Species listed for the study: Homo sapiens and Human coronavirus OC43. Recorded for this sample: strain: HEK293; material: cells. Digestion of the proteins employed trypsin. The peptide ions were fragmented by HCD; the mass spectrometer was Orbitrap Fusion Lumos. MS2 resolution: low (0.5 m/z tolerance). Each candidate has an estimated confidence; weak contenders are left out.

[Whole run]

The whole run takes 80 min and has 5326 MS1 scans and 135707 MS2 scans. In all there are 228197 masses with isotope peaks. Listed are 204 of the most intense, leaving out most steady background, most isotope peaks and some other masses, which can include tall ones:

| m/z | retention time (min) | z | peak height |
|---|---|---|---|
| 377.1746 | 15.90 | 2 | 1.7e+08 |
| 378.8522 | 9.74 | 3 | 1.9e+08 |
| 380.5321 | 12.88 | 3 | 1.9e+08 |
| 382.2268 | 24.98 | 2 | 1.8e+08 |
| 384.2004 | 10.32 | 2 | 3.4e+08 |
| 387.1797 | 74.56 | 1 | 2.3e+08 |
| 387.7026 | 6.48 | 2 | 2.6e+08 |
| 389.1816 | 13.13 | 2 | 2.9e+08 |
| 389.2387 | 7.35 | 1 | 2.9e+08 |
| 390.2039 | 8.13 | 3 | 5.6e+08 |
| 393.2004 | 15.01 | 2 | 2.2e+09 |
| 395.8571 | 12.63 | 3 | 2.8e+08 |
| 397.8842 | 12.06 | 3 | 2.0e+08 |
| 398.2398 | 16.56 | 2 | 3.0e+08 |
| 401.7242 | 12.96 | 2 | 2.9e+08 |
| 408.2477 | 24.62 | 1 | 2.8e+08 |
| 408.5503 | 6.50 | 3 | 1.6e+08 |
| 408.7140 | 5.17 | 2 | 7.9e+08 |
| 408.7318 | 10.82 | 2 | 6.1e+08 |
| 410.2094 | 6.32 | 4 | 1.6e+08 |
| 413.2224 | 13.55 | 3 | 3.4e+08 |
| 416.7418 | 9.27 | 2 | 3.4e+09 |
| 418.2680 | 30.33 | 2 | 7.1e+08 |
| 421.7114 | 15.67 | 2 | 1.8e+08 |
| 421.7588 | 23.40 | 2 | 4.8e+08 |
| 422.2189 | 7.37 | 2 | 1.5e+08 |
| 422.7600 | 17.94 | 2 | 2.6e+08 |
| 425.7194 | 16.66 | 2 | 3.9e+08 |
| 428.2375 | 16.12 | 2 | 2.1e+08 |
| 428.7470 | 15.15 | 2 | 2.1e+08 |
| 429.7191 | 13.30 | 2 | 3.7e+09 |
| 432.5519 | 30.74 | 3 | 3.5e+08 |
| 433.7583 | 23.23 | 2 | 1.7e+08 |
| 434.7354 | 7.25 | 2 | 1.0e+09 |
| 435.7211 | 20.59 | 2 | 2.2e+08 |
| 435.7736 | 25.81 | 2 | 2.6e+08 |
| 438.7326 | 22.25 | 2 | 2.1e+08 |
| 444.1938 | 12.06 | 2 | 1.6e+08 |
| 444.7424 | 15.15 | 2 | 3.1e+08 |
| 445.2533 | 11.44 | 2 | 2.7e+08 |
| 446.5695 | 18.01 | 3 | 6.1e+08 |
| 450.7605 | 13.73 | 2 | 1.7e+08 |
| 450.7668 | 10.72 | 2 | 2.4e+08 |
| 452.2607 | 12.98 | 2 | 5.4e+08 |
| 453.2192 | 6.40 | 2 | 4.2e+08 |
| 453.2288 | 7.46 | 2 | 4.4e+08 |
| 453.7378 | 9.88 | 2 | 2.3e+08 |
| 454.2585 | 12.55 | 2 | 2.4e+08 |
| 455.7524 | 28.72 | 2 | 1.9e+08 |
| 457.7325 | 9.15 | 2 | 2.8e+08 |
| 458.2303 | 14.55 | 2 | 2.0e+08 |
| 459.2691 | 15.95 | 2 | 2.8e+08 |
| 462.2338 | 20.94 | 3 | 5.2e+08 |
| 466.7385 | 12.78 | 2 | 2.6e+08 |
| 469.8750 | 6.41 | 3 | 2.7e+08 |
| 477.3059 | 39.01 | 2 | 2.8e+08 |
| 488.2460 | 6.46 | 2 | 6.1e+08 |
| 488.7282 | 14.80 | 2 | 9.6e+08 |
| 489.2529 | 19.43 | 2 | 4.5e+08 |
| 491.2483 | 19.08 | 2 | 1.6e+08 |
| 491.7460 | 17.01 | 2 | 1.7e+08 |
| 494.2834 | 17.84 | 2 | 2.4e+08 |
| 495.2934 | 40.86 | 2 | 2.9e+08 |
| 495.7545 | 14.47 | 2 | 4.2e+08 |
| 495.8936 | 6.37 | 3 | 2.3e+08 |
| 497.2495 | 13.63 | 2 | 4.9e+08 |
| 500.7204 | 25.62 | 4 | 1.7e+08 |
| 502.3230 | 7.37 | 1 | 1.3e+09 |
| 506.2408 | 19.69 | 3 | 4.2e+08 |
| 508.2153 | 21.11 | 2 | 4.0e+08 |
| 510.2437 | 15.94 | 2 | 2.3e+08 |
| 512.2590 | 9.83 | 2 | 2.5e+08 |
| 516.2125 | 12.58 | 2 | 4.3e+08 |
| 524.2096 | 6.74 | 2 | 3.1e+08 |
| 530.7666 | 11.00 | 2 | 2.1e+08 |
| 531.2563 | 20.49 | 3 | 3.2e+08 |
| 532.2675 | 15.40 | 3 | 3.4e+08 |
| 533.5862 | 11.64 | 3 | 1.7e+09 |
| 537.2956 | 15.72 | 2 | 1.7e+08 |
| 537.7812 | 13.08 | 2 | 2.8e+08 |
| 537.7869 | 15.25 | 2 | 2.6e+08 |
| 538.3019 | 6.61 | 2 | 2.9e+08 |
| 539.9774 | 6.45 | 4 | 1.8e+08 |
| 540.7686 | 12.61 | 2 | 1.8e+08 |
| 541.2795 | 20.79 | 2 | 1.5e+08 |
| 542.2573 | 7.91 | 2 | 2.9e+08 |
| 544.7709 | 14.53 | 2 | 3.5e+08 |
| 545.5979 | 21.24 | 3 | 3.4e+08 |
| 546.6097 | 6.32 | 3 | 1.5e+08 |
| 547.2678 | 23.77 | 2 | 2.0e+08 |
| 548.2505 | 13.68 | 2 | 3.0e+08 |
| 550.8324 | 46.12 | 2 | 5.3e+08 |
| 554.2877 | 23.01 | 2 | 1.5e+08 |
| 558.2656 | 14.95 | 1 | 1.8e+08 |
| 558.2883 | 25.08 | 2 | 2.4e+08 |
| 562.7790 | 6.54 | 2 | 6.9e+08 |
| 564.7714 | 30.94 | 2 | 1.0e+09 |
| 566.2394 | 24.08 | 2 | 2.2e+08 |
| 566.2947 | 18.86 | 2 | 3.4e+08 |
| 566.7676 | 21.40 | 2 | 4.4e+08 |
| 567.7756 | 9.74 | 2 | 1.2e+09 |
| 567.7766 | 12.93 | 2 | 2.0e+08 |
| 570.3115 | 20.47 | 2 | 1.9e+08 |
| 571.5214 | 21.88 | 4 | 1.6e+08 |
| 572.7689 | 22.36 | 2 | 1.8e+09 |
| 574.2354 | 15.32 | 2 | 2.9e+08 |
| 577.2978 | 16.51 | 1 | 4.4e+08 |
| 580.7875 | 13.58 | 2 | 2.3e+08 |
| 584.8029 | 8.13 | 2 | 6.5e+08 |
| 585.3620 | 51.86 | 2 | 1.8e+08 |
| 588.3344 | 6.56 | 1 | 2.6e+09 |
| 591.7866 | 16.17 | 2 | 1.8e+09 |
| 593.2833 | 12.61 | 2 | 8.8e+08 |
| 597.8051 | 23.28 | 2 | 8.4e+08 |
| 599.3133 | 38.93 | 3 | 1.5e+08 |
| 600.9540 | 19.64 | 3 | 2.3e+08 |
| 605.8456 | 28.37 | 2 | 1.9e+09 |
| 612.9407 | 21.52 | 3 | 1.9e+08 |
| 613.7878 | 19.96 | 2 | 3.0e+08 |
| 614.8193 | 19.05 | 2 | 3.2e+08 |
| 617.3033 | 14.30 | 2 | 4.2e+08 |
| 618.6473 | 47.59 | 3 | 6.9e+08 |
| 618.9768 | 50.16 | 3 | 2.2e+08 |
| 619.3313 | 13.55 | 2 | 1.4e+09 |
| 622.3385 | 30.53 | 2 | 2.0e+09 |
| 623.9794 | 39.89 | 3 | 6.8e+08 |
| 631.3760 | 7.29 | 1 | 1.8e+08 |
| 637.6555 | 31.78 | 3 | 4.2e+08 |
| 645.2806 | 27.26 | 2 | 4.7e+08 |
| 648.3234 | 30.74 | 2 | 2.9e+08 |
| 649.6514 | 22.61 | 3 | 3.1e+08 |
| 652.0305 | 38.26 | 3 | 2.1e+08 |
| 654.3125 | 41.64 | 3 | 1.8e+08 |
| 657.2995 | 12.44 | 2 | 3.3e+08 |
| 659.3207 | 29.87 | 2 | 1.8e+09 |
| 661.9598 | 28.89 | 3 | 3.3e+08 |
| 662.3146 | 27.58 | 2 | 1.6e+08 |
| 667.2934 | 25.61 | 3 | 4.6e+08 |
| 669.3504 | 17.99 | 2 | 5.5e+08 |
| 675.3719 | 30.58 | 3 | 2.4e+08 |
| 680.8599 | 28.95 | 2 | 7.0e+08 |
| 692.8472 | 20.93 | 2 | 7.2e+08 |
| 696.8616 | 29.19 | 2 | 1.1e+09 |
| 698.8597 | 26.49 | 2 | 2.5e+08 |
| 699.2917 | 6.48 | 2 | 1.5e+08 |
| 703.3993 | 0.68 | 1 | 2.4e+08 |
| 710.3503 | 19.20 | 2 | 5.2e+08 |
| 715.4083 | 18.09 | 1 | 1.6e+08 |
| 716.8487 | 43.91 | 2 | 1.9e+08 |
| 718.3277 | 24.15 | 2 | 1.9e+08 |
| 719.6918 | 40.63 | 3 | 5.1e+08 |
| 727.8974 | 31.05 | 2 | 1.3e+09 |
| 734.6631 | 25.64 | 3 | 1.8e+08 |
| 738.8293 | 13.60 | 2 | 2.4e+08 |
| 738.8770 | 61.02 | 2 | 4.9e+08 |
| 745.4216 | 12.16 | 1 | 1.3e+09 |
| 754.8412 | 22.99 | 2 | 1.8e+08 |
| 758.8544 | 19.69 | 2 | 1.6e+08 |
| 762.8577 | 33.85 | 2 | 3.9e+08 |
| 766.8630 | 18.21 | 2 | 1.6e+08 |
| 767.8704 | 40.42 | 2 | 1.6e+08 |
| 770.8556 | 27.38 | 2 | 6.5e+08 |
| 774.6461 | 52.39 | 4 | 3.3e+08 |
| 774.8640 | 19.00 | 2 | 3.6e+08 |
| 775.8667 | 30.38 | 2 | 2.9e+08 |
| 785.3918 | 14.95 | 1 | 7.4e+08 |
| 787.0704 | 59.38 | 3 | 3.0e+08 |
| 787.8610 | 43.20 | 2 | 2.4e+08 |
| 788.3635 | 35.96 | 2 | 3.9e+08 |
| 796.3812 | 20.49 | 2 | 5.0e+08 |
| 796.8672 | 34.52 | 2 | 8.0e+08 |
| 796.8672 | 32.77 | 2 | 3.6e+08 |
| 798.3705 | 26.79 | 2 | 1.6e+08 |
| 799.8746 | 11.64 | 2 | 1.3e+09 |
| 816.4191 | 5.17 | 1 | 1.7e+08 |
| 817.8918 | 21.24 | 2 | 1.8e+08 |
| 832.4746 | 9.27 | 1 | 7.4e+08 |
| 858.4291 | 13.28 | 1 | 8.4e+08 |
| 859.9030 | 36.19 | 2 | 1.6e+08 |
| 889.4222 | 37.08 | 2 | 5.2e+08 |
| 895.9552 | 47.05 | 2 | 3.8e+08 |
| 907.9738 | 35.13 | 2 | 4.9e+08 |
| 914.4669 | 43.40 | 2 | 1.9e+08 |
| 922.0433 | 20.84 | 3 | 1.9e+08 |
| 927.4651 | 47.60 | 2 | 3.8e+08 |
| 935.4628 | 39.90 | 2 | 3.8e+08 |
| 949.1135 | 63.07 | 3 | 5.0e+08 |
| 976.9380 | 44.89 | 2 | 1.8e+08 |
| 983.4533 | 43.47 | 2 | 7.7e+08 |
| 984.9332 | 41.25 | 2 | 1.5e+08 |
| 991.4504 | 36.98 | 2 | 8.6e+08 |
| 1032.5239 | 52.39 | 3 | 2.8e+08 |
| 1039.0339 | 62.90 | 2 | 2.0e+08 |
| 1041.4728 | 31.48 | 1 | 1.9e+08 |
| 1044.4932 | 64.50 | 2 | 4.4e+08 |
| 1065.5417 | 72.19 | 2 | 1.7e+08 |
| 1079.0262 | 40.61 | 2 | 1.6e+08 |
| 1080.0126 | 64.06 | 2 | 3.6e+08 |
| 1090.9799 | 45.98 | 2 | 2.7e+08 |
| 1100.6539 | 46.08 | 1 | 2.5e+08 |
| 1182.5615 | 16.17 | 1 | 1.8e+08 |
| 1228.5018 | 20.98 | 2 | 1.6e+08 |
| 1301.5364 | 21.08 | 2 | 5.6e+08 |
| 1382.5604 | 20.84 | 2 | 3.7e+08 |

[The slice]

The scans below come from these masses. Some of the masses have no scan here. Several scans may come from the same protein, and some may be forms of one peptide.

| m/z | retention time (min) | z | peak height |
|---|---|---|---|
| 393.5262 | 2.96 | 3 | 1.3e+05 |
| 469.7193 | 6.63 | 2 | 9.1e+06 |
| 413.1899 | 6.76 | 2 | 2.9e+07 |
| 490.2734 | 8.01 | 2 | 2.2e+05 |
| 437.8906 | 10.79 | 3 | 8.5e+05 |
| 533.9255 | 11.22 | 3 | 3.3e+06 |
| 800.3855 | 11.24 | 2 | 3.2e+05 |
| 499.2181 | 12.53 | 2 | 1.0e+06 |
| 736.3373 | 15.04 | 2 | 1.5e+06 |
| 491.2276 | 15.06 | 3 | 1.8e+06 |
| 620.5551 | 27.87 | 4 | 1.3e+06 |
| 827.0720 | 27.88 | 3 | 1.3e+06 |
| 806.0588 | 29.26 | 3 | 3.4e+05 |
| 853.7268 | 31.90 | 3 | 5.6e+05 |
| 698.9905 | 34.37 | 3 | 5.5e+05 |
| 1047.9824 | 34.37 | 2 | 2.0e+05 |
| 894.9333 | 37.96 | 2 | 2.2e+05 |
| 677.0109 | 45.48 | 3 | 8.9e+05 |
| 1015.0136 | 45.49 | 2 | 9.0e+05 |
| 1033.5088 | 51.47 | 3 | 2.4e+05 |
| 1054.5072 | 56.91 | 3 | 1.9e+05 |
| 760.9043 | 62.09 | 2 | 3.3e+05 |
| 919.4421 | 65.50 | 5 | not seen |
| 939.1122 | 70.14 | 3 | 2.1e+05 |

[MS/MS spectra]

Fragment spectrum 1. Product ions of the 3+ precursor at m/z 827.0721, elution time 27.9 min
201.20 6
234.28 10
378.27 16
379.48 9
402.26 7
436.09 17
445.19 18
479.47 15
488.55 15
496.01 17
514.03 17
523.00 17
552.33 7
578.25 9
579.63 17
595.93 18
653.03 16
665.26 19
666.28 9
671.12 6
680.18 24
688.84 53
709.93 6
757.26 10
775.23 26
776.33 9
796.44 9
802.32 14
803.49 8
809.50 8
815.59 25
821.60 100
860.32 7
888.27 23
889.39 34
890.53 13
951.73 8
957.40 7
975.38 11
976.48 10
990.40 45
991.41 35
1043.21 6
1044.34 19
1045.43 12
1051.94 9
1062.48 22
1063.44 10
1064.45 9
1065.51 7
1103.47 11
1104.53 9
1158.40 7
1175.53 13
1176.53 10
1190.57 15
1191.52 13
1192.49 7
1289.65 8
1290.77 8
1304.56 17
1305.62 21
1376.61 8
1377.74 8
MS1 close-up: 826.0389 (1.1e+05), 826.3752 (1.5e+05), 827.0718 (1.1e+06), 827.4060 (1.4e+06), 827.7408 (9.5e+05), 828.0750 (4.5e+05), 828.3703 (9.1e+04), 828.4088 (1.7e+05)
Peptide call: RQNSSDSISSLNSITSHSSIGSSK, 0.99
Source protein: Neuron navigator 1 (NAV1, Q8NEY1)
Interpreted peaks:
201.20 6 ?
234.28 10 ?
378.27 16 y4
379.48 9 ?
402.26 7 ?
436.09 17 ?
445.19 18 y9^2 or b8^2
479.47 15 ?
488.55 15 ?
496.01 17 ?
514.03 17 ?
523.00 17 ?
552.33 7 y11^2
578.25 9 y6
579.63 17 ?
595.93 18 y12^2
653.03 16 y13^2
665.26 19 y7
666.28 9 y7 M+1
671.12 6 b6-NH3
680.18 24 ?
688.84 53 b13^2
709.93 6 ?
757.26 10 b7-H2O
775.23 26 b7
776.33 9 b7 M+1
796.44 9 y16^2
802.32 14 y8
803.49 8 y8 M+1
809.50 8 ?
815.59 25 ?
821.60 100 ?
860.32 7 a8
888.27 23 b8
889.39 34 y9
890.53 13 y9 M+1
951.73 8 b18^2
957.40 7 b9-H2O
975.38 11 b9
976.48 10 ?
990.40 45 y10
991.41 35 y10 M+1
1043.21 6 ?
1044.34 19 b10-H2O
1045.43 12 b10-H2O M+1
1051.94 9 b20^2
1062.48 22 b10
1063.44 10 b10 M+1
1064.45 9 ?
1065.51 7 ?
1103.47 11 y11
1104.53 9 y11 M+1
1158.40 7 ?
1175.53 13 b11
1176.53 10 b11 M+1
1190.57 15 y12
1191.52 13 y12 M+1
1192.49 7 ?
1289.65 8 b12
1290.77 8 ?
1304.56 17 y13
1305.62 21 ?
1376.61 8 b13
1377.74 8 b13 M+1

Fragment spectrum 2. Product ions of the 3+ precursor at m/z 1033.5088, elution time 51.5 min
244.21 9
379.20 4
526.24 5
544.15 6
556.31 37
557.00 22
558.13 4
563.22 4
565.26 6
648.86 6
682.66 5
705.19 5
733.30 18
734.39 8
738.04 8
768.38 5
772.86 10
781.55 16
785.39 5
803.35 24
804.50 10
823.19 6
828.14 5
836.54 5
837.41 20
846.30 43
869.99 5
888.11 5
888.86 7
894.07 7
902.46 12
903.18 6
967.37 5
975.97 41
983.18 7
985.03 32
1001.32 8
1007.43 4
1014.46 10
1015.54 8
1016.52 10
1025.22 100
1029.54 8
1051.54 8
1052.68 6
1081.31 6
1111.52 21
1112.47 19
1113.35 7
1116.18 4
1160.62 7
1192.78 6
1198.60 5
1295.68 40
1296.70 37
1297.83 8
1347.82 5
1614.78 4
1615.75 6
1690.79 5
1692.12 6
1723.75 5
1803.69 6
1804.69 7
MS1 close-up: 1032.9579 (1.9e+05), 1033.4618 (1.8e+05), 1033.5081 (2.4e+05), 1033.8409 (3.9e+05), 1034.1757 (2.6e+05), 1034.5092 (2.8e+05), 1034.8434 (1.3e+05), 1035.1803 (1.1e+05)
Peptide call: HSHTIGGLPESDDQSELPSPPALPMSLSAK, 0.90
Source protein: Neuron navigator 1 (NAV1, Q8NEY1)
Interpreted peaks:
244.21 9 y5-H2O^2
379.20 4 ?
526.24 5 ?
544.15 6 ?
556.31 37 y11^2
557.00 22 ?
558.13 4 ?
563.22 4 ?
565.26 6 ?
648.86 6 ?
682.66 5 ?
705.19 5 ?
733.30 18 y7
734.39 8 y7 M+1
738.04 8 b14^2
768.38 5 ?
772.86 10 ?
781.55 16 b15^2
785.39 5 b8-H2O
803.35 24 b8
804.50 10 b8 M+1
823.19 6 ?
828.14 5 ?
836.54 5 ?
837.41 20 ?
846.30 43 y8 or b16^2
869.99 5 ?
888.11 5 ?
888.86 7 ?
894.07 7 ?
902.46 12 b17^2
903.18 6 ?
967.37 5 ?
975.97 41 ?
983.18 7 ?
985.03 32 b29^3
1001.32 8 ?
1007.43 4 ?
1014.46 10 y10
1015.54 8 y10 M+1
1016.52 10 ?
1025.22 100 ?
1029.54 8 b10
1051.54 8 ?
1052.68 6 ?
1081.31 6 ?
1111.52 21 y11
1112.47 19 ?
1113.35 7 ?
1116.18 4 ?
1160.62 7 ?
1192.78 6 ?
1198.60 5 y12
1295.68 40 y13
1296.70 37 y13 M+1
1297.83 8 ?
1347.82 5 ?
1614.78 4 ?
1615.75 6 ?
1690.79 5 b16
1692.12 6 ?
1723.75 5 ?
1803.69 6 b17
1804.69 7 b17 M+1

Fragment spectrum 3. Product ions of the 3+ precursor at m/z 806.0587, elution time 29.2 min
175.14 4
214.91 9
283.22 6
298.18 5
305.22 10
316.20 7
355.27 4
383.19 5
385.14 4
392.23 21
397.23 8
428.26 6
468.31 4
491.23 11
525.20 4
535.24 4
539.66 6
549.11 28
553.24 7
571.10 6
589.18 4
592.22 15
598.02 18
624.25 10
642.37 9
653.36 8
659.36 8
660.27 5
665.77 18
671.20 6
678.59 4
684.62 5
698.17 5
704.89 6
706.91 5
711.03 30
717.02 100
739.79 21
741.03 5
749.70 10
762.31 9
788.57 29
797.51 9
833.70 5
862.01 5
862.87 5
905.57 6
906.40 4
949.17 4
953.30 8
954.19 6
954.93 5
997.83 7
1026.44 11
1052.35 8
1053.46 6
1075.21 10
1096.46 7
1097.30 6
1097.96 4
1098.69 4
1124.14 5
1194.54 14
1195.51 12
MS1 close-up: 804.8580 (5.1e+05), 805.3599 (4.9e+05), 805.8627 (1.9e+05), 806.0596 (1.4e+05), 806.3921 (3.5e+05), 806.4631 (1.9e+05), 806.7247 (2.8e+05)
Peptide call: VAPGPSSGSTPGQVPGSSALSS(ph)PRR, 0.75; alternatively VAPGPSSGSTPGQVPGSS(ph)ALSSPRR, 0.05; alternatively VAPGPSSGSTPGQVPGSSALS(ph)SPRR, 0.05; alternatively VAPGPSSGSTPGQVPGS(ph)SALSSPRR, 0.05
These differ only in where the modification sits.
Source protein: Neuron navigator 1 (NAV1, Q8NEY1)
Interpreted peaks (first sequence):
175.14 4 y1
214.91 9 y3^2
283.22 6 ?
298.18 5 y4^2
305.22 10 ?
316.20 7 ?
355.27 4 ?
383.19 5 ?
385.14 4 ?
392.23 21 ?
397.23 8 ?
428.26 6 ?
468.31 4 ?
491.23 11 b6-H2O
525.20 4 ?
535.24 4 ?
539.66 6 ?
549.11 28 y11-H3PO4^2 or y10^2
553.24 7 ?
571.10 6 ?
589.18 4 ?
592.22 15 ?
598.02 18 y11^2
624.25 10 ?
642.37 9 ?
653.36 8 b8
659.36 8 ?
660.27 5 ?
665.77 18 ?
671.20 6 ?
678.59 4 ?
684.62 5 ?
698.17 5 ?
704.89 6 ?
706.91 5 ?
711.03 30 y13^2 or y22-H2O^3
717.02 100 y22^3 or y23-H3PO4^3
739.79 21 y14^2 or y15-H3PO4^2
741.03 5 ?
749.70 10 y23^3
762.31 9 ?
788.57 29 y15^2
797.51 9 ?
833.70 5 y17-H3PO4^2
862.01 5 y18-H3PO4^2
862.87 5 ?
905.57 6 y19-H3PO4^2
906.40 4 ?
949.17 4 y20-H3PO4^2
953.30 8 ?
954.19 6 ?
954.93 5 ?
997.83 7 ?
1026.44 11 ?
1052.35 8 ?
1053.46 6 ?
1075.21 10 y22^2
1096.46 7 y11-H3PO4
1097.30 6 ?
1097.96 4 ?
1098.69 4 ?
1124.14 5 ?
1194.54 14 y11
1195.51 12 y11 M+1

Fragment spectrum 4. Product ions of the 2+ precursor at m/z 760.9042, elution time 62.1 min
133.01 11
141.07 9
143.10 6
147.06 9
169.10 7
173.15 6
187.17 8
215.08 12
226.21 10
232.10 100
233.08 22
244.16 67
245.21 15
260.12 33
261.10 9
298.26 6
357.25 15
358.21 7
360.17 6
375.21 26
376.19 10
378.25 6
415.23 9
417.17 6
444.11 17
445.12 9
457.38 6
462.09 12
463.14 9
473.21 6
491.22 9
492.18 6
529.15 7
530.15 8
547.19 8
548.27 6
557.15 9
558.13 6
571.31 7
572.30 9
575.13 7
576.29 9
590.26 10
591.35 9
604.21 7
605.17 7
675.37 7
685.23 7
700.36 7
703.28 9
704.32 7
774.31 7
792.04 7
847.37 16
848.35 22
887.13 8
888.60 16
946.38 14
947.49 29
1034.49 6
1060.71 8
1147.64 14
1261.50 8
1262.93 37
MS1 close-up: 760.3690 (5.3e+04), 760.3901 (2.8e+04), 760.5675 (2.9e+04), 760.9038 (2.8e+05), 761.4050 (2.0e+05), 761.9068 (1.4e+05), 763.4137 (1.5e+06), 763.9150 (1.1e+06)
Peptide call: C(cam)VDSLVFETLIPK, 0.99
Source protein: Neuron navigator 1 (NAV1, Q8NEY1)
Interpreted peaks:
133.01 11 a1
141.07 9 ?
143.10 6 ?
147.06 9 y1
169.10 7 ?
173.15 6 ?
187.17 8 ?
215.08 12 ?
226.21 10 y2-H2O
232.10 100 a2
233.08 22 ?
244.16 67 y2
245.21 15 ?
260.12 33 b2
261.10 9 ?
298.26 6 ?
357.25 15 y3
358.21 7 ?
360.17 6 ?
375.21 26 b3
376.19 10 b3 M+1
378.25 6 ?
415.23 9 ?
417.17 6 ?
444.11 17 b4-H2O
445.12 9 ?
457.38 6 ?
462.09 12 b4
463.14 9 ?
473.21 6 ?
491.22 9 ?
492.18 6 ?
529.15 7 ?
530.15 8 ?
547.19 8 a5
548.27 6 ?
557.15 9 b5-H2O
558.13 6 ?
571.31 7 y5
572.30 9 ?
575.13 7 b5
576.29 9 ?
590.26 10 ?
591.35 9 ?
604.21 7 ?
605.17 7 ?
675.37 7 ?
685.23 7 ?
700.36 7 y6
703.28 9 ?
704.32 7 ?
774.31 7 ?
792.04 7 ?
847.37 16 y7
848.35 22 ?
887.13 8 ?
888.60 16 ?
946.38 14 y8
947.49 29 ?
1034.49 6 b9-NH3
1060.71 8 ?
1147.64 14 ?
1261.50 8 y11
1262.93 37 ?

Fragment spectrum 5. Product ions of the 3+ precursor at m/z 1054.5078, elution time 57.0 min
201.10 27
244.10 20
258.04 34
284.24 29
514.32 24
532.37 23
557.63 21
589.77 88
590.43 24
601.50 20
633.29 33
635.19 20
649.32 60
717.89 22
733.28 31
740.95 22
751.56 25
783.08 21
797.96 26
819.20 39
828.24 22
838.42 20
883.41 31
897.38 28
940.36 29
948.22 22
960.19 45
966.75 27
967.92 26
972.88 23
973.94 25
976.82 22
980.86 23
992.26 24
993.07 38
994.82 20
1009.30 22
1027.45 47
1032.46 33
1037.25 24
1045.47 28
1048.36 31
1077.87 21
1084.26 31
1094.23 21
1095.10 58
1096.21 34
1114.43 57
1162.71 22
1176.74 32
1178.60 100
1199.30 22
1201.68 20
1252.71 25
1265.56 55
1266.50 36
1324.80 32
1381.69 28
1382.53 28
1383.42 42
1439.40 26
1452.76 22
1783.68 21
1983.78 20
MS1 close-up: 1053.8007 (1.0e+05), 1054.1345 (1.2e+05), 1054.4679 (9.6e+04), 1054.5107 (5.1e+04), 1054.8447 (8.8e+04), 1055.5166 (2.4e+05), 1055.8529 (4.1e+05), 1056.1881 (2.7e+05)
Peptide call: SLGLALTHSFGPSLADTDLSPM(ox)DGISTC(cam)GPK, 0.99
Source protein: Neuron navigator 1 (NAV1, Q8NEY1)
Interpreted peaks:
201.10 27 b2
244.10 20 y2
258.04 34 b3
284.24 29 ?
514.32 24 b10^2
532.37 23 ?
557.63 21 ?
589.77 88 y11^2
590.43 24 ?
601.50 20 ?
633.29 33 y12^2
635.19 20 b13^2
649.32 60 y6
717.89 22 b15-H2O^2
733.28 31 ?
740.95 22 ?
751.56 25 ?
783.08 21 ?
797.96 26 y15^2
819.20 39 y8
828.24 22 ?
838.42 20 ?
883.41 31 b18-H2O^2
897.38 28 ?
940.36 29 ?
948.22 22 ?
960.19 45 ?
966.75 27 ?
967.92 26 ?
972.88 23 ?
973.94 25 ?
976.82 22 ?
980.86 23 ?
992.26 24 b20^2
993.07 38 ?
994.82 20 ?
1009.30 22 ?
1027.45 47 b10
1032.46 33 ?
1037.25 24 ?
1045.47 28 ?
1048.36 31 precursor-H2O^3
1077.87 21 ?
1084.26 31 ?
1094.23 21 ?
1095.10 58 ?
1096.21 34 ?
1114.43 57 b22^2
1162.71 22 ?
1176.74 32 ?
1178.60 100 y11
1199.30 22 ?
1201.68 20 ?
1252.71 25 ?
1265.56 55 y12
1266.50 36 y12 M+1
1324.80 32 ?
1381.69 28 b14
1382.53 28 b14 M+1
1383.42 42 ?
1439.40 26 ?
1452.76 22 b15 or y28^2
1783.68 21 b18
1983.78 20 b20

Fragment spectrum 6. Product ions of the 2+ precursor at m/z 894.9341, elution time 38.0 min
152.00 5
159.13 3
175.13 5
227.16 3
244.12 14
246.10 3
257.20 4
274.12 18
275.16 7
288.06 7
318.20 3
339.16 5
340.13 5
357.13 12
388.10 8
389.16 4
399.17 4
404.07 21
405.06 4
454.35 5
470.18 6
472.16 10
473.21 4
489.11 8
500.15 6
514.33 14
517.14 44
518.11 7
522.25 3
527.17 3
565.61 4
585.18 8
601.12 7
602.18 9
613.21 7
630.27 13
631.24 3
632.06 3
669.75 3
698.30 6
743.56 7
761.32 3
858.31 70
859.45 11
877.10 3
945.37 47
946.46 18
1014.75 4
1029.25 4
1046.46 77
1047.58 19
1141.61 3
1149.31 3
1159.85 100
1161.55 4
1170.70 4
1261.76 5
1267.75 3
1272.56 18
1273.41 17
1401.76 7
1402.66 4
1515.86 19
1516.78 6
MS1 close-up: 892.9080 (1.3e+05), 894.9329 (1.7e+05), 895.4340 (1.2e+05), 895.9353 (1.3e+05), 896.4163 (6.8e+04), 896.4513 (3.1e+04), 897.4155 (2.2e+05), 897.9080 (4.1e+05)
Peptide call: IC(cam)NEILTSPC(cam)SPEIR, 0.99
Source protein: Condensin complex subunit 3 (NCAPG, Q9BPX3)
Interpreted peaks:
152.00 5 ?
159.13 3 ?
175.13 5 y1
227.16 3 ?
244.12 14 ?
246.10 3 a2
257.20 4 ?
274.12 18 b2
275.16 7 ?
288.06 7 y2
318.20 3 ?
339.16 5 ?
340.13 5 ?
357.13 12 ?
388.10 8 b3
389.16 4 ?
399.17 4 y3-H2O
404.07 21 ?
405.06 4 ?
454.35 5 ?
470.18 6 ?
472.16 10 ?
473.21 4 ?
489.11 8 a4
500.15 6 b4-NH3
514.33 14 y4
517.14 44 b4
518.11 7 b4 M+1
522.25 3 ?
527.17 3 ?
565.61 4 ?
585.18 8 ?
601.12 7 y5
602.18 9 a5
613.21 7 b5-NH3
630.27 13 b5
631.24 3 b5 M+1
632.06 3 ?
669.75 3 ?
698.30 6 ?
743.56 7 ?
761.32 3 y6
858.31 70 y7
859.45 11 y7 M+1
877.10 3 ?
945.37 47 y8
946.46 18 y8 M+1
1014.75 4 ?
1029.25 4 ?
1046.46 77 y9
1047.58 19 y9 M+1
1141.61 3 y10-H2O
1149.31 3 ?
1159.85 100 y10
1161.55 4 ?
1170.70 4 ?
1261.76 5 ?
1267.75 3 ?
1272.56 18 y11
1273.41 17 y11 M+1
1401.76 7 y12
1402.66 4 y12 M+1
1515.86 19 y13
1516.78 6 y13 M+1

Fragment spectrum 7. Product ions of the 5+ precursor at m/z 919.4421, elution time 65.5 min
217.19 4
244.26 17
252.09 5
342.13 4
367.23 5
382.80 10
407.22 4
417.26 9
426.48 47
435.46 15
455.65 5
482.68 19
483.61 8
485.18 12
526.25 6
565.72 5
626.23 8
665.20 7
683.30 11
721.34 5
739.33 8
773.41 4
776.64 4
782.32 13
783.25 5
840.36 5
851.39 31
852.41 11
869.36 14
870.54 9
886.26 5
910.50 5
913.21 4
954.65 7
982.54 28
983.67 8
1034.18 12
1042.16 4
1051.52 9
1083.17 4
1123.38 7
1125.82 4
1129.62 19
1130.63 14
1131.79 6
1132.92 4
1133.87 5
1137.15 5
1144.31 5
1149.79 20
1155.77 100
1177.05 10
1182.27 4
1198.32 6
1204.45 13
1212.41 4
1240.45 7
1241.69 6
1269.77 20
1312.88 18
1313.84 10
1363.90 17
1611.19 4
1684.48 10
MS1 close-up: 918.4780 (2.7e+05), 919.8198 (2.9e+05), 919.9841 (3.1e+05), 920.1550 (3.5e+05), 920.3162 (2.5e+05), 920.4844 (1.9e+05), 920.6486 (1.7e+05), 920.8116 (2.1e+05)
Peptide call: no peptide assigned

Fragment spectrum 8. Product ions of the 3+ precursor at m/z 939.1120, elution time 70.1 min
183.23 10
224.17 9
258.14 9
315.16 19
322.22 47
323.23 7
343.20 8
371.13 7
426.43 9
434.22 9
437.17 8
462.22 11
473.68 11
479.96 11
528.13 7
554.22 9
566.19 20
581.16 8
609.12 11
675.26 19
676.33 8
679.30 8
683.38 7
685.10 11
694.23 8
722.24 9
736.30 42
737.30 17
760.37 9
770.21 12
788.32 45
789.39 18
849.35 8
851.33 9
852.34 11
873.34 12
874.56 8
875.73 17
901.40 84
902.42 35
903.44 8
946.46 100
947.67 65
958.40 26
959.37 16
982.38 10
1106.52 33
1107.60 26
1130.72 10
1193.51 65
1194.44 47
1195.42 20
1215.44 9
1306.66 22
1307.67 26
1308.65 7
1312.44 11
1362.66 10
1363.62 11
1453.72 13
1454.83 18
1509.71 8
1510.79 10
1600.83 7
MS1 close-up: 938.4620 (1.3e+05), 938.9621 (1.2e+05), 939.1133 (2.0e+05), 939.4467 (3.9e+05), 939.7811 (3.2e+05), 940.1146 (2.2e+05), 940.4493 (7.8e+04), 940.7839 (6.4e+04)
Peptide call: HSTSDFLIGPC(cam)FFLSC(cam)PIGIEDFR, 0.99
Source protein: Neuron navigator 1 (NAV1, Q8NEY1)
Interpreted peaks:
183.23 10 ?
224.17 9 ?
258.14 9 ?
315.16 19 ?
322.22 47 y2
323.23 7 ?
343.20 8 ?
371.13 7 ?
426.43 9 ?
434.22 9 ?
437.17 8 y3
462.22 11 ?
473.68 11 y8^2
479.96 11 b9^2
528.13 7 b5
554.22 9 ?
566.19 20 y4
581.16 8 ?
609.12 11 ?
675.26 19 b6
676.33 8 b6 M+1
679.30 8 y5
683.38 7 ?
685.10 11 ?
694.23 8 ?
722.24 9 ?
736.30 42 y6
737.30 17 y6 M+1
760.37 9 a7
770.21 12 ?
788.32 45 b7
789.39 18 b7 M+1
849.35 8 y7
851.33 9 ?
852.34 11 ?
873.34 12 ?
874.56 8 ?
875.73 17 ?
901.40 84 b8
902.42 35 b8 M+1
903.44 8 ?
946.46 100 y8
947.67 65 ?
958.40 26 b9
959.37 16 b9 M+1
982.38 10 ?
1106.52 33 y9
1107.60 26 y9 M+1
1130.72 10 ?
1193.51 65 y10
1194.44 47 y10 M+1
1195.42 20 ?
1215.44 9 b11
1306.66 22 y11
1307.67 26 ?
1308.65 7 ?
1312.44 11 ?
1362.66 10 b12
1363.62 11 ?
1453.72 13 y12
1454.83 18 ?
1509.71 8 b13
1510.79 10 ?
1600.83 7 y13

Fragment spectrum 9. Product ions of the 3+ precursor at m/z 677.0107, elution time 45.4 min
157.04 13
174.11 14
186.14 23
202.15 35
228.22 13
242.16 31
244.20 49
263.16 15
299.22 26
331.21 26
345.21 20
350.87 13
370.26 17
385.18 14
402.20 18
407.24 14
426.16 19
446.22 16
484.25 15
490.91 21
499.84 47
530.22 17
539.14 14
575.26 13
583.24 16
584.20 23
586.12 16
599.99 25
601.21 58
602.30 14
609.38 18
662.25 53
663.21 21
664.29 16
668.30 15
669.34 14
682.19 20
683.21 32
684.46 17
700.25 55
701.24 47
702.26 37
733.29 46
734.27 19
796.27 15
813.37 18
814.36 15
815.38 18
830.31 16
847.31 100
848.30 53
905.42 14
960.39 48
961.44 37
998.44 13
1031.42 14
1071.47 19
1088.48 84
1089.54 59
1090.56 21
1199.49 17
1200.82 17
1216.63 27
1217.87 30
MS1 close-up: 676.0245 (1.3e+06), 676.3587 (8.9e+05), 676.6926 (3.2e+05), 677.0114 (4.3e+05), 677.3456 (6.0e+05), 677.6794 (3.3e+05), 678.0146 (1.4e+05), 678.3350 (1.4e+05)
Peptide call: NSEAQAVIQGALNASETTPK, 0.99
Source protein: Neuron navigator 1 (NAV1, Q8NEY1)
Interpreted peaks:
157.04 13 ?
174.11 14 a2
186.14 23 ?
202.15 35 b2
228.22 13 ?
242.16 31 ?
244.20 49 y2
263.16 15 ?
299.22 26 ?
331.21 26 ?
345.21 20 y3
350.87 13 ?
370.26 17 ?
385.18 14 ?
402.20 18 b4
407.24 14 ?
426.16 19 ?
446.22 16 y4
484.25 15 ?
490.91 21 b10-H2O^2
499.84 47 b10^2
530.22 17 b5
539.14 14 ?
575.26 13 y5
583.24 16 ?
584.20 23 b6-NH3
586.12 16 ?
599.99 25 ?
601.21 58 b6
602.30 14 b6 M+1
609.38 18 ?
662.25 53 y6
663.21 21 y6 M+1
664.29 16 ?
668.30 15 ?
669.34 14 ?
682.19 20 b7-H2O
683.21 32 b7-NH3
684.46 17 ?
700.25 55 b7
701.24 47 ?
702.26 37 ?
733.29 46 y7
734.27 19 y7 M+1
796.27 15 b8-NH3
813.37 18 b8
814.36 15 ?
815.38 18 ?
830.31 16 y8-NH3
847.31 100 y8
848.30 53 y8 M+1
905.42 14 y18-H2O^2
960.39 48 y9
961.44 37 y9 M+1
998.44 13 b10
1031.42 14 y10
1071.47 19 y11-NH3
1088.48 84 y11
1089.54 59 y11 M+1
1090.56 21 ?
1199.49 17 y12-NH3
1200.82 17 ?
1216.63 27 y12
1217.87 30 ?

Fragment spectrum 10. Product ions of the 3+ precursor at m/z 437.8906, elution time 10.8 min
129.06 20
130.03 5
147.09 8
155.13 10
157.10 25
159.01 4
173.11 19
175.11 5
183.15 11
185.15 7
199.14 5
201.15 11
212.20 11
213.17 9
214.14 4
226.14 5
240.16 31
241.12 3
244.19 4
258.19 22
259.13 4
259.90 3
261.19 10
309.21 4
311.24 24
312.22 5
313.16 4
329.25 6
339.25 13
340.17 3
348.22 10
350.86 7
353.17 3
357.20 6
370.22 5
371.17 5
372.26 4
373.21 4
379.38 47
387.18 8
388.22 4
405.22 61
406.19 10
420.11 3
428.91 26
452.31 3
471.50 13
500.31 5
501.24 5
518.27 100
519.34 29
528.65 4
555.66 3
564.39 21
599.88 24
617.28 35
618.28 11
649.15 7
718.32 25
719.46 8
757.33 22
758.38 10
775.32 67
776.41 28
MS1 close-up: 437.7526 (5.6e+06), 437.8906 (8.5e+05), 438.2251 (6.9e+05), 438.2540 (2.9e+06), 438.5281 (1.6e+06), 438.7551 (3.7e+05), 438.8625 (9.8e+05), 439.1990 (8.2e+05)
Peptide call: QLQEIFENYK, 0.50
Source protein: Nucleoprotein TPR (TPR, P12270), if the peptide is right
Interpreted peaks:
129.06 20 y1-H2O
130.03 5 ?
147.09 8 y1
155.13 10 ?
157.10 25 ?
159.01 4 ?
173.11 19 ?
175.11 5 ?
183.15 11 ?
185.15 7 ?
199.14 5 ?
201.15 11 ?
212.20 11 ?
213.17 9 ?
214.14 4 ?
226.14 5 ?
240.16 31 ?
241.12 3 ?
244.19 4 ?
258.19 22 ?
259.13 4 ?
259.90 3 ?
261.19 10 ?
309.21 4 ?
311.24 24 ?
312.22 5 ?
313.16 4 ?
329.25 6 ?
339.25 13 ?
340.17 3 ?
348.22 10 ?
350.86 7 y5^2
353.17 3 b3-NH3
357.20 6 ?
370.22 5 b3
371.17 5 ?
372.26 4 ?
373.21 4 ?
379.38 47 ?
387.18 8 ?
388.22 4 ?
405.22 61 ?
406.19 10 ?
420.11 3 ?
428.91 26 ?
452.31 3 ?
471.50 13 ?
500.31 5 ?
501.24 5 ?
518.27 100 ?
519.34 29 ?
528.65 4 ?
555.66 3 ?
564.39 21 ?
599.88 24 ?
617.28 35 ?
618.28 11 ?
649.15 7 ?
718.32 25 ?
719.46 8 ?
757.33 22 ?
758.38 10 ?
775.32 67 ?
776.41 28 ?

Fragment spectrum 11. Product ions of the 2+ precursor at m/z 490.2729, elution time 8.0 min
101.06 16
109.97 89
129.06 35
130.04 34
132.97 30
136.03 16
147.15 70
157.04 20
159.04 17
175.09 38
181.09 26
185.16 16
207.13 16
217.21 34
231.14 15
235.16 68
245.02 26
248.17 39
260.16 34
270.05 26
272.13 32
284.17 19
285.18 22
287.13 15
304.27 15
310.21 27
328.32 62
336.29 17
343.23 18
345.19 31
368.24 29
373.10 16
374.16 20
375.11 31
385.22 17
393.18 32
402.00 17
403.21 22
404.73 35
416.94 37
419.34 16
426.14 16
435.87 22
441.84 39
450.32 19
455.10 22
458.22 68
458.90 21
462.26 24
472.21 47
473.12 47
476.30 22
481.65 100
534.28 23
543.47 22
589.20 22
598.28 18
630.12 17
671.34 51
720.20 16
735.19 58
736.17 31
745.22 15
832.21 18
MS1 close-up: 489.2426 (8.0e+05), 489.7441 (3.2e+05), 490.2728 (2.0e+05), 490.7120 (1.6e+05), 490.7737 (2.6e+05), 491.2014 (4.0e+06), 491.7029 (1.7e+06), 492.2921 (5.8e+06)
Peptide call: M(ox)PPQHIIK, 0.95
Source protein: Neuron navigator 1 (NAV1, Q8NEY1)
Interpreted peaks:
101.06 16 ?
109.97 89 imm(H)
129.06 35 y1-H2O
130.04 34 ?
132.97 30 ?
136.03 16 ?
147.15 70 y1
157.04 20 ?
159.04 17 ?
175.09 38 ?
181.09 26 ?
185.16 16 ?
207.13 16 ?
217.21 34 a2
231.14 15 ?
235.16 68 ?
245.02 26 b2
248.17 39 ?
260.16 34 y2
270.05 26 ?
272.13 32 ?
284.17 19 ?
285.18 22 ?
287.13 15 ?
304.27 15 ?
310.21 27 ?
328.32 62 ?
336.29 17 ?
343.23 18 ?
345.19 31 ?
368.24 29 y6^2
373.10 16 y3
374.16 20 ?
375.11 31 ?
385.22 17 ?
393.18 32 ?
402.00 17 ?
403.21 22 ?
404.73 35 ?
416.94 37 y7^2
419.34 16 ?
426.14 16 ?
435.87 22 ?
441.84 39 ?
450.32 19 ?
455.10 22 ?
458.22 68 ?
458.90 21 ?
462.26 24 ?
472.21 47 ?
473.12 47 ?
476.30 22 ?
481.65 100 precursor-H2O^2
534.28 23 ?
543.47 22 ?
589.20 22 b5-H2O
598.28 18 ?
630.12 17 ?
671.34 51 ?
720.20 16 b6
735.19 58 y6
736.17 31 y6 M+1
745.22 15 ?
832.21 18 ?

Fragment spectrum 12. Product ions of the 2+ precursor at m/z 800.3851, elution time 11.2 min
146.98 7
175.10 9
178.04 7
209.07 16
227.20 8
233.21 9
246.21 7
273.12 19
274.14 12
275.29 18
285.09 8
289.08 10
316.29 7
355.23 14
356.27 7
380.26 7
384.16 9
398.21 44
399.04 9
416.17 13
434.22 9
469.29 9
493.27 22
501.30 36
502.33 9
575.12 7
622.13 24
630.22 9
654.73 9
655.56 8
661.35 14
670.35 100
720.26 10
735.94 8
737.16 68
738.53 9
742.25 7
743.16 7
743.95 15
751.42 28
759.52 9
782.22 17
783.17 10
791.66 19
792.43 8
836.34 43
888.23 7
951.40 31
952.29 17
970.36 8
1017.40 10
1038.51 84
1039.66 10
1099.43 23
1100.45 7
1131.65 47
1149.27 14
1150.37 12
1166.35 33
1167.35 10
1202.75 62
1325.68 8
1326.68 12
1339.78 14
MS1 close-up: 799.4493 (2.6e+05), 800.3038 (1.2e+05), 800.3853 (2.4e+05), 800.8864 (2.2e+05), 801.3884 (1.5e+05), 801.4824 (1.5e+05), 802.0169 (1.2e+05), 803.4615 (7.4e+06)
Peptide call: LFHANEEEEPEKK, 0.99
Source protein: Neuron navigator 1 (NAV1, Q8NEY1)
Interpreted peaks:
146.98 7 y1
175.10 9 ?
178.04 7 ?
209.07 16 ?
227.20 8 ?
233.21 9 a2
246.21 7 ?
273.12 19 ?
274.14 12 ?
275.29 18 y2
285.09 8 ?
289.08 10 ?
316.29 7 ?
355.23 14 ?
356.27 7 ?
380.26 7 ?
384.16 9 ?
398.21 44 b3
399.04 9 b3 M+1
416.17 13 ?
434.22 9 ?
469.29 9 b4
493.27 22 ?
501.30 36 y4
502.33 9 y4 M+1
575.12 7 ?
622.13 24 ?
630.22 9 y5
654.73 9 ?
655.56 8 ?
661.35 14 ?
670.35 100 y11^2
720.26 10 ?
735.94 8 ?
737.16 68 ?
738.53 9 ?
742.25 7 y6-NH3
743.16 7 ?
743.95 15 y12^2
751.42 28 ?
759.52 9 y6
782.22 17 ?
783.17 10 ?
791.66 19 precursor-H2O^2
792.43 8 ?
836.34 43 ?
888.23 7 ?
951.40 31 ?
952.29 17 ?
970.36 8 b8
1017.40 10 y8
1038.51 84 ?
1039.66 10 ?
1099.43 23 b9
1100.45 7 b9 M+1
1131.65 47 y9
1149.27 14 ?
1150.37 12 ?
1166.35 33 ?
1167.35 10 ?
1202.75 62 y10
1325.68 8 b11
1326.68 12 ?
1339.78 14 y11

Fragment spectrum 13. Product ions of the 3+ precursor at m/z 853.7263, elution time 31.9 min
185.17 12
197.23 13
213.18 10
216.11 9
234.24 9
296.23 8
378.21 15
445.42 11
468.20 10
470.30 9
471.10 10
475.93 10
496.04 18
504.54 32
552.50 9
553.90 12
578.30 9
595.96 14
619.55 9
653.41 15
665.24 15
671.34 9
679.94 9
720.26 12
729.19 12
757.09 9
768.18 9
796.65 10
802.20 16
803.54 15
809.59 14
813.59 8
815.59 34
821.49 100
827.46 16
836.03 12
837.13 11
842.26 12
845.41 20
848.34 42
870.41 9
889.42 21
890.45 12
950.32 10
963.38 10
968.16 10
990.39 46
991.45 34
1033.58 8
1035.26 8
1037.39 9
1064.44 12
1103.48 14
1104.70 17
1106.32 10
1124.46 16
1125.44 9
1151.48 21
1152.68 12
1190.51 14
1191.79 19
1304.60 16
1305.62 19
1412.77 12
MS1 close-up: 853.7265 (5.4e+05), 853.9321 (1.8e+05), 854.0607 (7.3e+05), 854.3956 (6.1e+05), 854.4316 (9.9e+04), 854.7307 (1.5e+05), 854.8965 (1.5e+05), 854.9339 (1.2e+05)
Relative to scan 1, this peptide measures about 79.96 Da heavier. Shared peaks include that scan's y8, y9, y10, y11, y12, y12^2, y13 and y16^2. Moved by the same mass, divided by the ion's charge: scan 1's b13^2 to 729.19.
Peptide call: RQNS(ph)SDSISSLNSITSHSSIGSSK, 0.70; alternatively RQNSS(ph)DSISSLNSITSHSSIGSSK, 0.25
These differ only in where the modification sits.
Source protein: Neuron navigator 1 (NAV1, Q8NEY1)
Interpreted peaks (first sequence):
185.17 12 ?
197.23 13 ?
213.18 10 ?
216.11 9 ?
234.24 9 ?
296.23 8 ?
378.21 15 y4
445.42 11 ?
468.20 10 b4-H3PO4
470.30 9 ?
471.10 10 ?
475.93 10 ?
496.04 18 ?
504.54 32 ?
552.50 9 ?
553.90 12 ?
578.30 9 y6
595.96 14 y12^2
619.55 9 ?
653.41 15 ?
665.24 15 y7
671.34 9 ?
679.94 9 b13-H3PO4^2
720.26 12 ?
729.19 12 b13^2
757.09 9 ?
768.18 9 b6
796.65 10 y16^2
802.20 16 y8
803.54 15 ?
809.59 14 ?
813.59 8 ?
815.59 34 ?
821.49 100 precursor-H3PO4^3
827.46 16 ?
836.03 12 b15^2
837.13 11 ?
842.26 12 ?
845.41 20 ?
848.34 42 ?
870.41 9 b8-H3PO4 or b16-H2O^2
889.42 21 y9
890.45 12 y9 M+1
950.32 10 b8-H2O
963.38 10 ?
968.16 10 ?
990.39 46 y10
991.45 34 ?
1033.58 8 ?
1035.26 8 ?
1037.39 9 b9-H2O
1064.44 12 ?
1103.48 14 y11
1104.70 17 ?
1106.32 10 ?
1124.46 16 ?
1125.44 9 ?
1151.48 21 ?
1152.68 12 ?
1190.51 14 y12
1191.79 19 ?
1304.60 16 y13
1305.62 19 ?
1412.77 12 ?

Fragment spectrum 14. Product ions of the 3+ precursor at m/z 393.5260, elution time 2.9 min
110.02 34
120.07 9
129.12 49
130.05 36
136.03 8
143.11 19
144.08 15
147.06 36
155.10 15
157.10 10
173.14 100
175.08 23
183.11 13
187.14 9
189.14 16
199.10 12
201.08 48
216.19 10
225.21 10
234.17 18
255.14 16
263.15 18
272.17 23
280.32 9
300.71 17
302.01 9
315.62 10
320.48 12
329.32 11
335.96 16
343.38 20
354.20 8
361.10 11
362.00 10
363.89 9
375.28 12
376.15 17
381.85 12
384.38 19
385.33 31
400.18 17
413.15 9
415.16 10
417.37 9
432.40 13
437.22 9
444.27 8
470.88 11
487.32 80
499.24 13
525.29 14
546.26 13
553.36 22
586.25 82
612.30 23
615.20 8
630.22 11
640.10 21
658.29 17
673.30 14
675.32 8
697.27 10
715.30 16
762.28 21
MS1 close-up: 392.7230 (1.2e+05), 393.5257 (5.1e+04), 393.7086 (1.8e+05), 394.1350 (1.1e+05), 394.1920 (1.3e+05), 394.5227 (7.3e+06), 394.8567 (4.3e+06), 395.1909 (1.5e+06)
Peptide call: SLDTSEEGGRK, 0.99
Source protein: Condensin complex subunit 3 (NCAPG, Q9BPX3)
Interpreted peaks:
110.02 34 ?
120.07 9 ?
129.12 49 y1-H2O
130.05 36 ?
136.03 8 ?
143.11 19 ?
144.08 15 ?
147.06 36 y1
155.10 15 ?
157.10 10 ?
173.14 100 a2
175.08 23 ?
183.11 13 b2-H2O or y5^3
187.14 9 ?
189.14 16 ?
199.10 12 ?
201.08 48 b2
216.19 10 ?
225.21 10 ?
234.17 18 ?
255.14 16 ?
263.15 18 ?
272.17 23 ?
280.32 9 ?
300.71 17 ?
302.01 9 ?
315.62 10 ?
320.48 12 ?
329.32 11 ?
335.96 16 ?
343.38 20 ?
354.20 8 ?
361.10 11 ?
362.00 10 ?
363.89 9 ?
375.28 12 ?
376.15 17 ?
381.85 12 y7^2 or b7^2
384.38 19 ?
385.33 31 ?
400.18 17 ?
413.15 9 ?
415.16 10 ?
417.37 9 y4 or b4
432.40 13 y8^2
437.22 9 ?
444.27 8 ?
470.88 11 ?
487.32 80 ?
499.24 13 ?
525.29 14 ?
546.26 13 y5 or y10^2
553.36 22 ?
586.25 82 ?
612.30 23 ?
615.20 8 ?
630.22 11 ?
640.10 21 ?
658.29 17 ?
673.30 14 ?
675.32 8 y6
697.27 10 ?
715.30 16 ?
762.28 21 b7 or y7

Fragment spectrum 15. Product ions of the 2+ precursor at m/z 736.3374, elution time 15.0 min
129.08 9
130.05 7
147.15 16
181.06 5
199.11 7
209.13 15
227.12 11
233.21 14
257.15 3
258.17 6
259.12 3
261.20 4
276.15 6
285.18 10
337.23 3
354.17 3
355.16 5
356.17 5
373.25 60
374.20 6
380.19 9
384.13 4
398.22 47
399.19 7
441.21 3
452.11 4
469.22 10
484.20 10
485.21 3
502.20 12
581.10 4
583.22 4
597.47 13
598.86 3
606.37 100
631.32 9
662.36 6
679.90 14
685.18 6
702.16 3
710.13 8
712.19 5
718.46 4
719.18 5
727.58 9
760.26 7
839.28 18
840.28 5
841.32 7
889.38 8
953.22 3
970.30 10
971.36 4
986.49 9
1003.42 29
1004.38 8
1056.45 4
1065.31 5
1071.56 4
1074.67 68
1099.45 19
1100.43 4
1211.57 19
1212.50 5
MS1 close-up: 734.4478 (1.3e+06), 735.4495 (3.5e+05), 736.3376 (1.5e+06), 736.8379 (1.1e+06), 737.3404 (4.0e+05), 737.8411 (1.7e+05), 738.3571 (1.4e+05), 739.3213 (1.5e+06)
Relative to scan 12, the neutral mass is about 128.10 Da lighter. Shared peaks include that scan's b3, b4, b8, b9 and y1. Moved by the same mass: that scan's y4 to 373.25 (y3 here), y6 to 631.32 (y5 here), y8 to 889.38 (y7 here), y9 to 1003.42 (y8 here), y10 to 1074.67 (y9 here).
Peptide call: LFHANEEEEPEK, 0.99
Source protein: Neuron navigator 1 (NAV1, Q8NEY1)
Interpreted peaks:
129.08 9 y1-H2O
130.05 7 ?
147.15 16 y1
181.06 5 ?
199.11 7 ?
209.13 15 ?
227.12 11 ?
233.21 14 a2
257.15 3 ?
258.17 6 y2-H2O
259.12 3 ?
261.20 4 b2
276.15 6 y2
285.18 10 ?
337.23 3 ?
354.17 3 ?
355.16 5 y3-H2O
356.17 5 y3-NH3
373.25 60 y3
374.20 6 y3 M+1
380.19 9 b3-H2O
384.13 4 ?
398.22 47 b3
399.19 7 b3 M+1
441.21 3 a4
452.11 4 ?
469.22 10 b4
484.20 10 y4-H2O
485.21 3 ?
502.20 12 y4 or y8^2
581.10 4 ?
583.22 4 b5
597.47 13 y10-H2O^2
598.86 3 ?
606.37 100 y10^2
631.32 9 y5
662.36 6 ?
679.90 14 y11^2
685.18 6 ?
702.16 3 ?
710.13 8 ?
712.19 5 ?
718.46 4 ?
719.18 5 ?
727.58 9 precursor-H2O^2
760.26 7 y6
839.28 18 ?
840.28 5 ?
841.32 7 b7
889.38 8 y7
953.22 3 ?
970.30 10 b8
971.36 4 b8 M+1
986.49 9 y8-NH3
1003.42 29 y8
1004.38 8 y8 M+1
1056.45 4 y9-H2O
1065.31 5 ?
1071.56 4 a9
1074.67 68 y9
1099.45 19 b9
1100.43 4 b9 M+1
1211.57 19 y10
1212.50 5 y10 M+1

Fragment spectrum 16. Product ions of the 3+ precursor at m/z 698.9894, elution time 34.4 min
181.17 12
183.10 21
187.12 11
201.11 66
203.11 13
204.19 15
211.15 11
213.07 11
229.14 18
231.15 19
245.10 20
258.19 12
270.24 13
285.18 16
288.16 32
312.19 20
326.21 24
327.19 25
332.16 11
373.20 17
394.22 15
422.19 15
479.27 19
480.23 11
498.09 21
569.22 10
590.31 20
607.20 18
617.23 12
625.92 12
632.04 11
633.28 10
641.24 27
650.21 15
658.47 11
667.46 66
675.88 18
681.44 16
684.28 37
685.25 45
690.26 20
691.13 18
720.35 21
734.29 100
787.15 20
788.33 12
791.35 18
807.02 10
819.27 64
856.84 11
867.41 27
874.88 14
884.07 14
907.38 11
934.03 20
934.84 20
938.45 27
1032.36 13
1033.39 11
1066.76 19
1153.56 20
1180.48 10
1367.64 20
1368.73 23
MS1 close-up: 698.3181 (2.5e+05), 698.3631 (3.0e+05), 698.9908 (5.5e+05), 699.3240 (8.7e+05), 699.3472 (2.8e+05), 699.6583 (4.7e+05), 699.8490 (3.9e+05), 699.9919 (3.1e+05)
Peptide call: EVTEGIVSTFNMHQQSC(cam)K, 0.99
Source protein: Neuron navigator 1 (NAV1, Q8NEY1)
Interpreted peaks:
181.17 12 ?
183.10 21 ?
187.12 11 ?
201.11 66 a2
203.11 13 ?
204.19 15 ?
211.15 11 b2-H2O
213.07 11 ?
229.14 18 b2
231.15 19 ?
245.10 20 ?
258.19 12 ?
270.24 13 ?
285.18 16 ?
288.16 32 ?
312.19 20 b3-H2O
326.21 24 ?
327.19 25 ?
332.16 11 ?
373.20 17 ?
394.22 15 y3
422.19 15 ?
479.27 19 ?
480.23 11 ?
498.09 21 ?
569.22 10 ?
590.31 20 y9^2
607.20 18 ?
617.23 12 ?
625.92 12 ?
632.04 11 ?
633.28 10 ?
641.24 27 y10^2
650.21 15 y5
658.47 11 ?
667.46 66 ?
675.88 18 ?
681.44 16 ?
684.28 37 y11^2
685.25 45 ?
690.26 20 ?
691.13 18 ?
720.35 21 ?
734.29 100 y12^2
787.15 20 ?
788.33 12 ?
791.35 18 ?
807.02 10 ?
819.27 64 y14^2
856.84 11 ?
867.41 27 ?
874.88 14 ?
884.07 14 ?
907.38 11 ?
934.03 20 y16^2
934.84 20 ?
938.45 27 ?
1032.36 13 y8
1033.39 11 y8 M+1
1066.76 19 ?
1153.56 20 ?
1180.48 10 ?
1367.64 20 y11
1368.73 23 ?

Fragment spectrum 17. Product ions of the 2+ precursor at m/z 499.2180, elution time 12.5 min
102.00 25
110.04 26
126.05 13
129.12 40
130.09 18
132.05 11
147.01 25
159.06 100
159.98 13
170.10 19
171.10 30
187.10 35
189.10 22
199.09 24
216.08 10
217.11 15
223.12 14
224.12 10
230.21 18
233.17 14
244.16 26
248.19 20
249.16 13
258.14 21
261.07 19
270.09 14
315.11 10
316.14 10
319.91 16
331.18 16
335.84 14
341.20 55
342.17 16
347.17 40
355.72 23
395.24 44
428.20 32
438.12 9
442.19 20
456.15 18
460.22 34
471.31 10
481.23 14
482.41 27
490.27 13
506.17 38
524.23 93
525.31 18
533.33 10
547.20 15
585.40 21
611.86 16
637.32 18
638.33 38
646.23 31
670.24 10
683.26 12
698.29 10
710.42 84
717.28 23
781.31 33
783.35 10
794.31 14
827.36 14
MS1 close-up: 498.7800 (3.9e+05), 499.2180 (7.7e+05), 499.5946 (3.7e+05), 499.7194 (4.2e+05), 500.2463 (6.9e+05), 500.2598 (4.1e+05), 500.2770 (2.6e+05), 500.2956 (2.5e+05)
Peptide call: ESAWEM(ox)TK, 0.99
Source protein: H(+)/Cl(-) exchange transporter 3 (CLCN3, P51790)
Interpreted peaks:
102.00 25 a1
110.04 26 ?
126.05 13 ?
129.12 40 y1-H2O
130.09 18 ?
132.05 11 ?
147.01 25 y1
159.06 100 imm(W)
159.98 13 ?
170.10 19 ?
171.10 30 ?
187.10 35 ?
189.10 22 a2
199.09 24 b2-H2O
216.08 10 ?
217.11 15 b2
223.12 14 ?
224.12 10 ?
230.21 18 ?
233.17 14 ?
244.16 26 ?
248.19 20 y2
249.16 13 ?
258.14 21 ?
261.07 19 ?
270.09 14 b3-H2O
315.11 10 ?
316.14 10 ?
319.91 16 ?
331.18 16 ?
335.84 14 ?
341.20 55 ?
342.17 16 ?
347.17 40 ?
355.72 23 y5^2
395.24 44 y3
428.20 32 ?
438.12 9 ?
442.19 20 ?
456.15 18 b4-H2O
460.22 34 ?
471.31 10 ?
481.23 14 ?
482.41 27 ?
490.27 13 precursor-H2O^2
506.17 38 ?
524.23 93 y4
525.31 18 y4 M+1
533.33 10 ?
547.20 15 ?
585.40 21 ?
611.86 16 ?
637.32 18 ?
638.33 38 ?
646.23 31 ?
670.24 10 ?
683.26 12 ?
698.29 10 ?
710.42 84 y5
717.28 23 ?
781.31 33 y6
783.35 10 ?
794.31 14 ?
827.36 14 ?

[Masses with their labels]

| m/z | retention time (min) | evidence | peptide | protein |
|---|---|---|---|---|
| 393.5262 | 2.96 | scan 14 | SLDTSEEGGRK | NCAPG |
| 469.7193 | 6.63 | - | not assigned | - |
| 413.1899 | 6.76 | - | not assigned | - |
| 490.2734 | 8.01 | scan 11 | M(ox)PPQHIIK | NAV1 |
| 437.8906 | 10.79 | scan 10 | QLQEIFENYK (uncertain) | TPR, if the peptide is right |
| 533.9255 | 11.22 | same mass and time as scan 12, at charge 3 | LFHANEEEEPEKK | NAV1 |
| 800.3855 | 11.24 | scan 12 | LFHANEEEEPEKK | NAV1 |
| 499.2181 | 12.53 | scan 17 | ESAWEM(ox)TK | CLCN3 |
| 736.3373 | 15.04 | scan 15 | LFHANEEEEPEK | NAV1 |
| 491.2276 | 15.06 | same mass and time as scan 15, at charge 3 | LFHANEEEEPEK | NAV1 |
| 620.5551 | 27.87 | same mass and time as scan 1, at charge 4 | RQNSSDSISSLNSITSHSSIGSSK | NAV1 |
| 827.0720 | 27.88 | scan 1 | RQNSSDSISSLNSITSHSSIGSSK | NAV1 |
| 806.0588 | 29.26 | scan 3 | VAPGPSSGSTPGQVPGSSALSS(ph)PRR (site uncertain) | NAV1 |
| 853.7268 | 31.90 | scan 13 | RQNS(ph)SDSISSLNSITSHSSIGSSK (site uncertain) | NAV1 |
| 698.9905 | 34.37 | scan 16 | EVTEGIVSTFNMHQQSC(cam)K | NAV1 |
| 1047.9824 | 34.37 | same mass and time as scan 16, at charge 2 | EVTEGIVSTFNMHQQSC(cam)K | NAV1 |
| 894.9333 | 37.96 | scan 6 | IC(cam)NEILTSPC(cam)SPEIR | NCAPG |
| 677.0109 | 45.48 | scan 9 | NSEAQAVIQGALNASETTPK | NAV1 |
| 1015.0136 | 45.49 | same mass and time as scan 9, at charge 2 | NSEAQAVIQGALNASETTPK | NAV1 |
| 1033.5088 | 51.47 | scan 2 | HSHTIGGLPESDDQSELPSPPALPMSLSAK | NAV1 |
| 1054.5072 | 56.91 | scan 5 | SLGLALTHSFGPSLADTDLSPM(ox)DGISTC(cam)GPK | NAV1 |
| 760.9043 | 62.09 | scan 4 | C(cam)VDSLVFETLIPK | NAV1 |
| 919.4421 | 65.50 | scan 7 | not assigned | - |
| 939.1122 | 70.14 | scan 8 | HSTSDFLIGPC(cam)FFLSC(cam)PIGIEDFR | NAV1 |

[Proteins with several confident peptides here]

- Scans 1, 2, 3, 4, 5, 8, 9, 11, 12, 13, 15 and 16: 11 peptides of Neuron navigator 1 (NAV1, Q8NEY1). These scans cover residues 963-992, 1153-1172, 1178-1201, 1293-1305, 1361-1416, 1427-1434, 1526-1538, 1582-1599 and 1733-1756 of its 1877 residues.
- Scans 6 and 14: 2 peptides of Condensin complex subunit 3 (NCAPG, Q9BPX3). These scans cover residues 411-421 and 834-848 of its 1015 residues.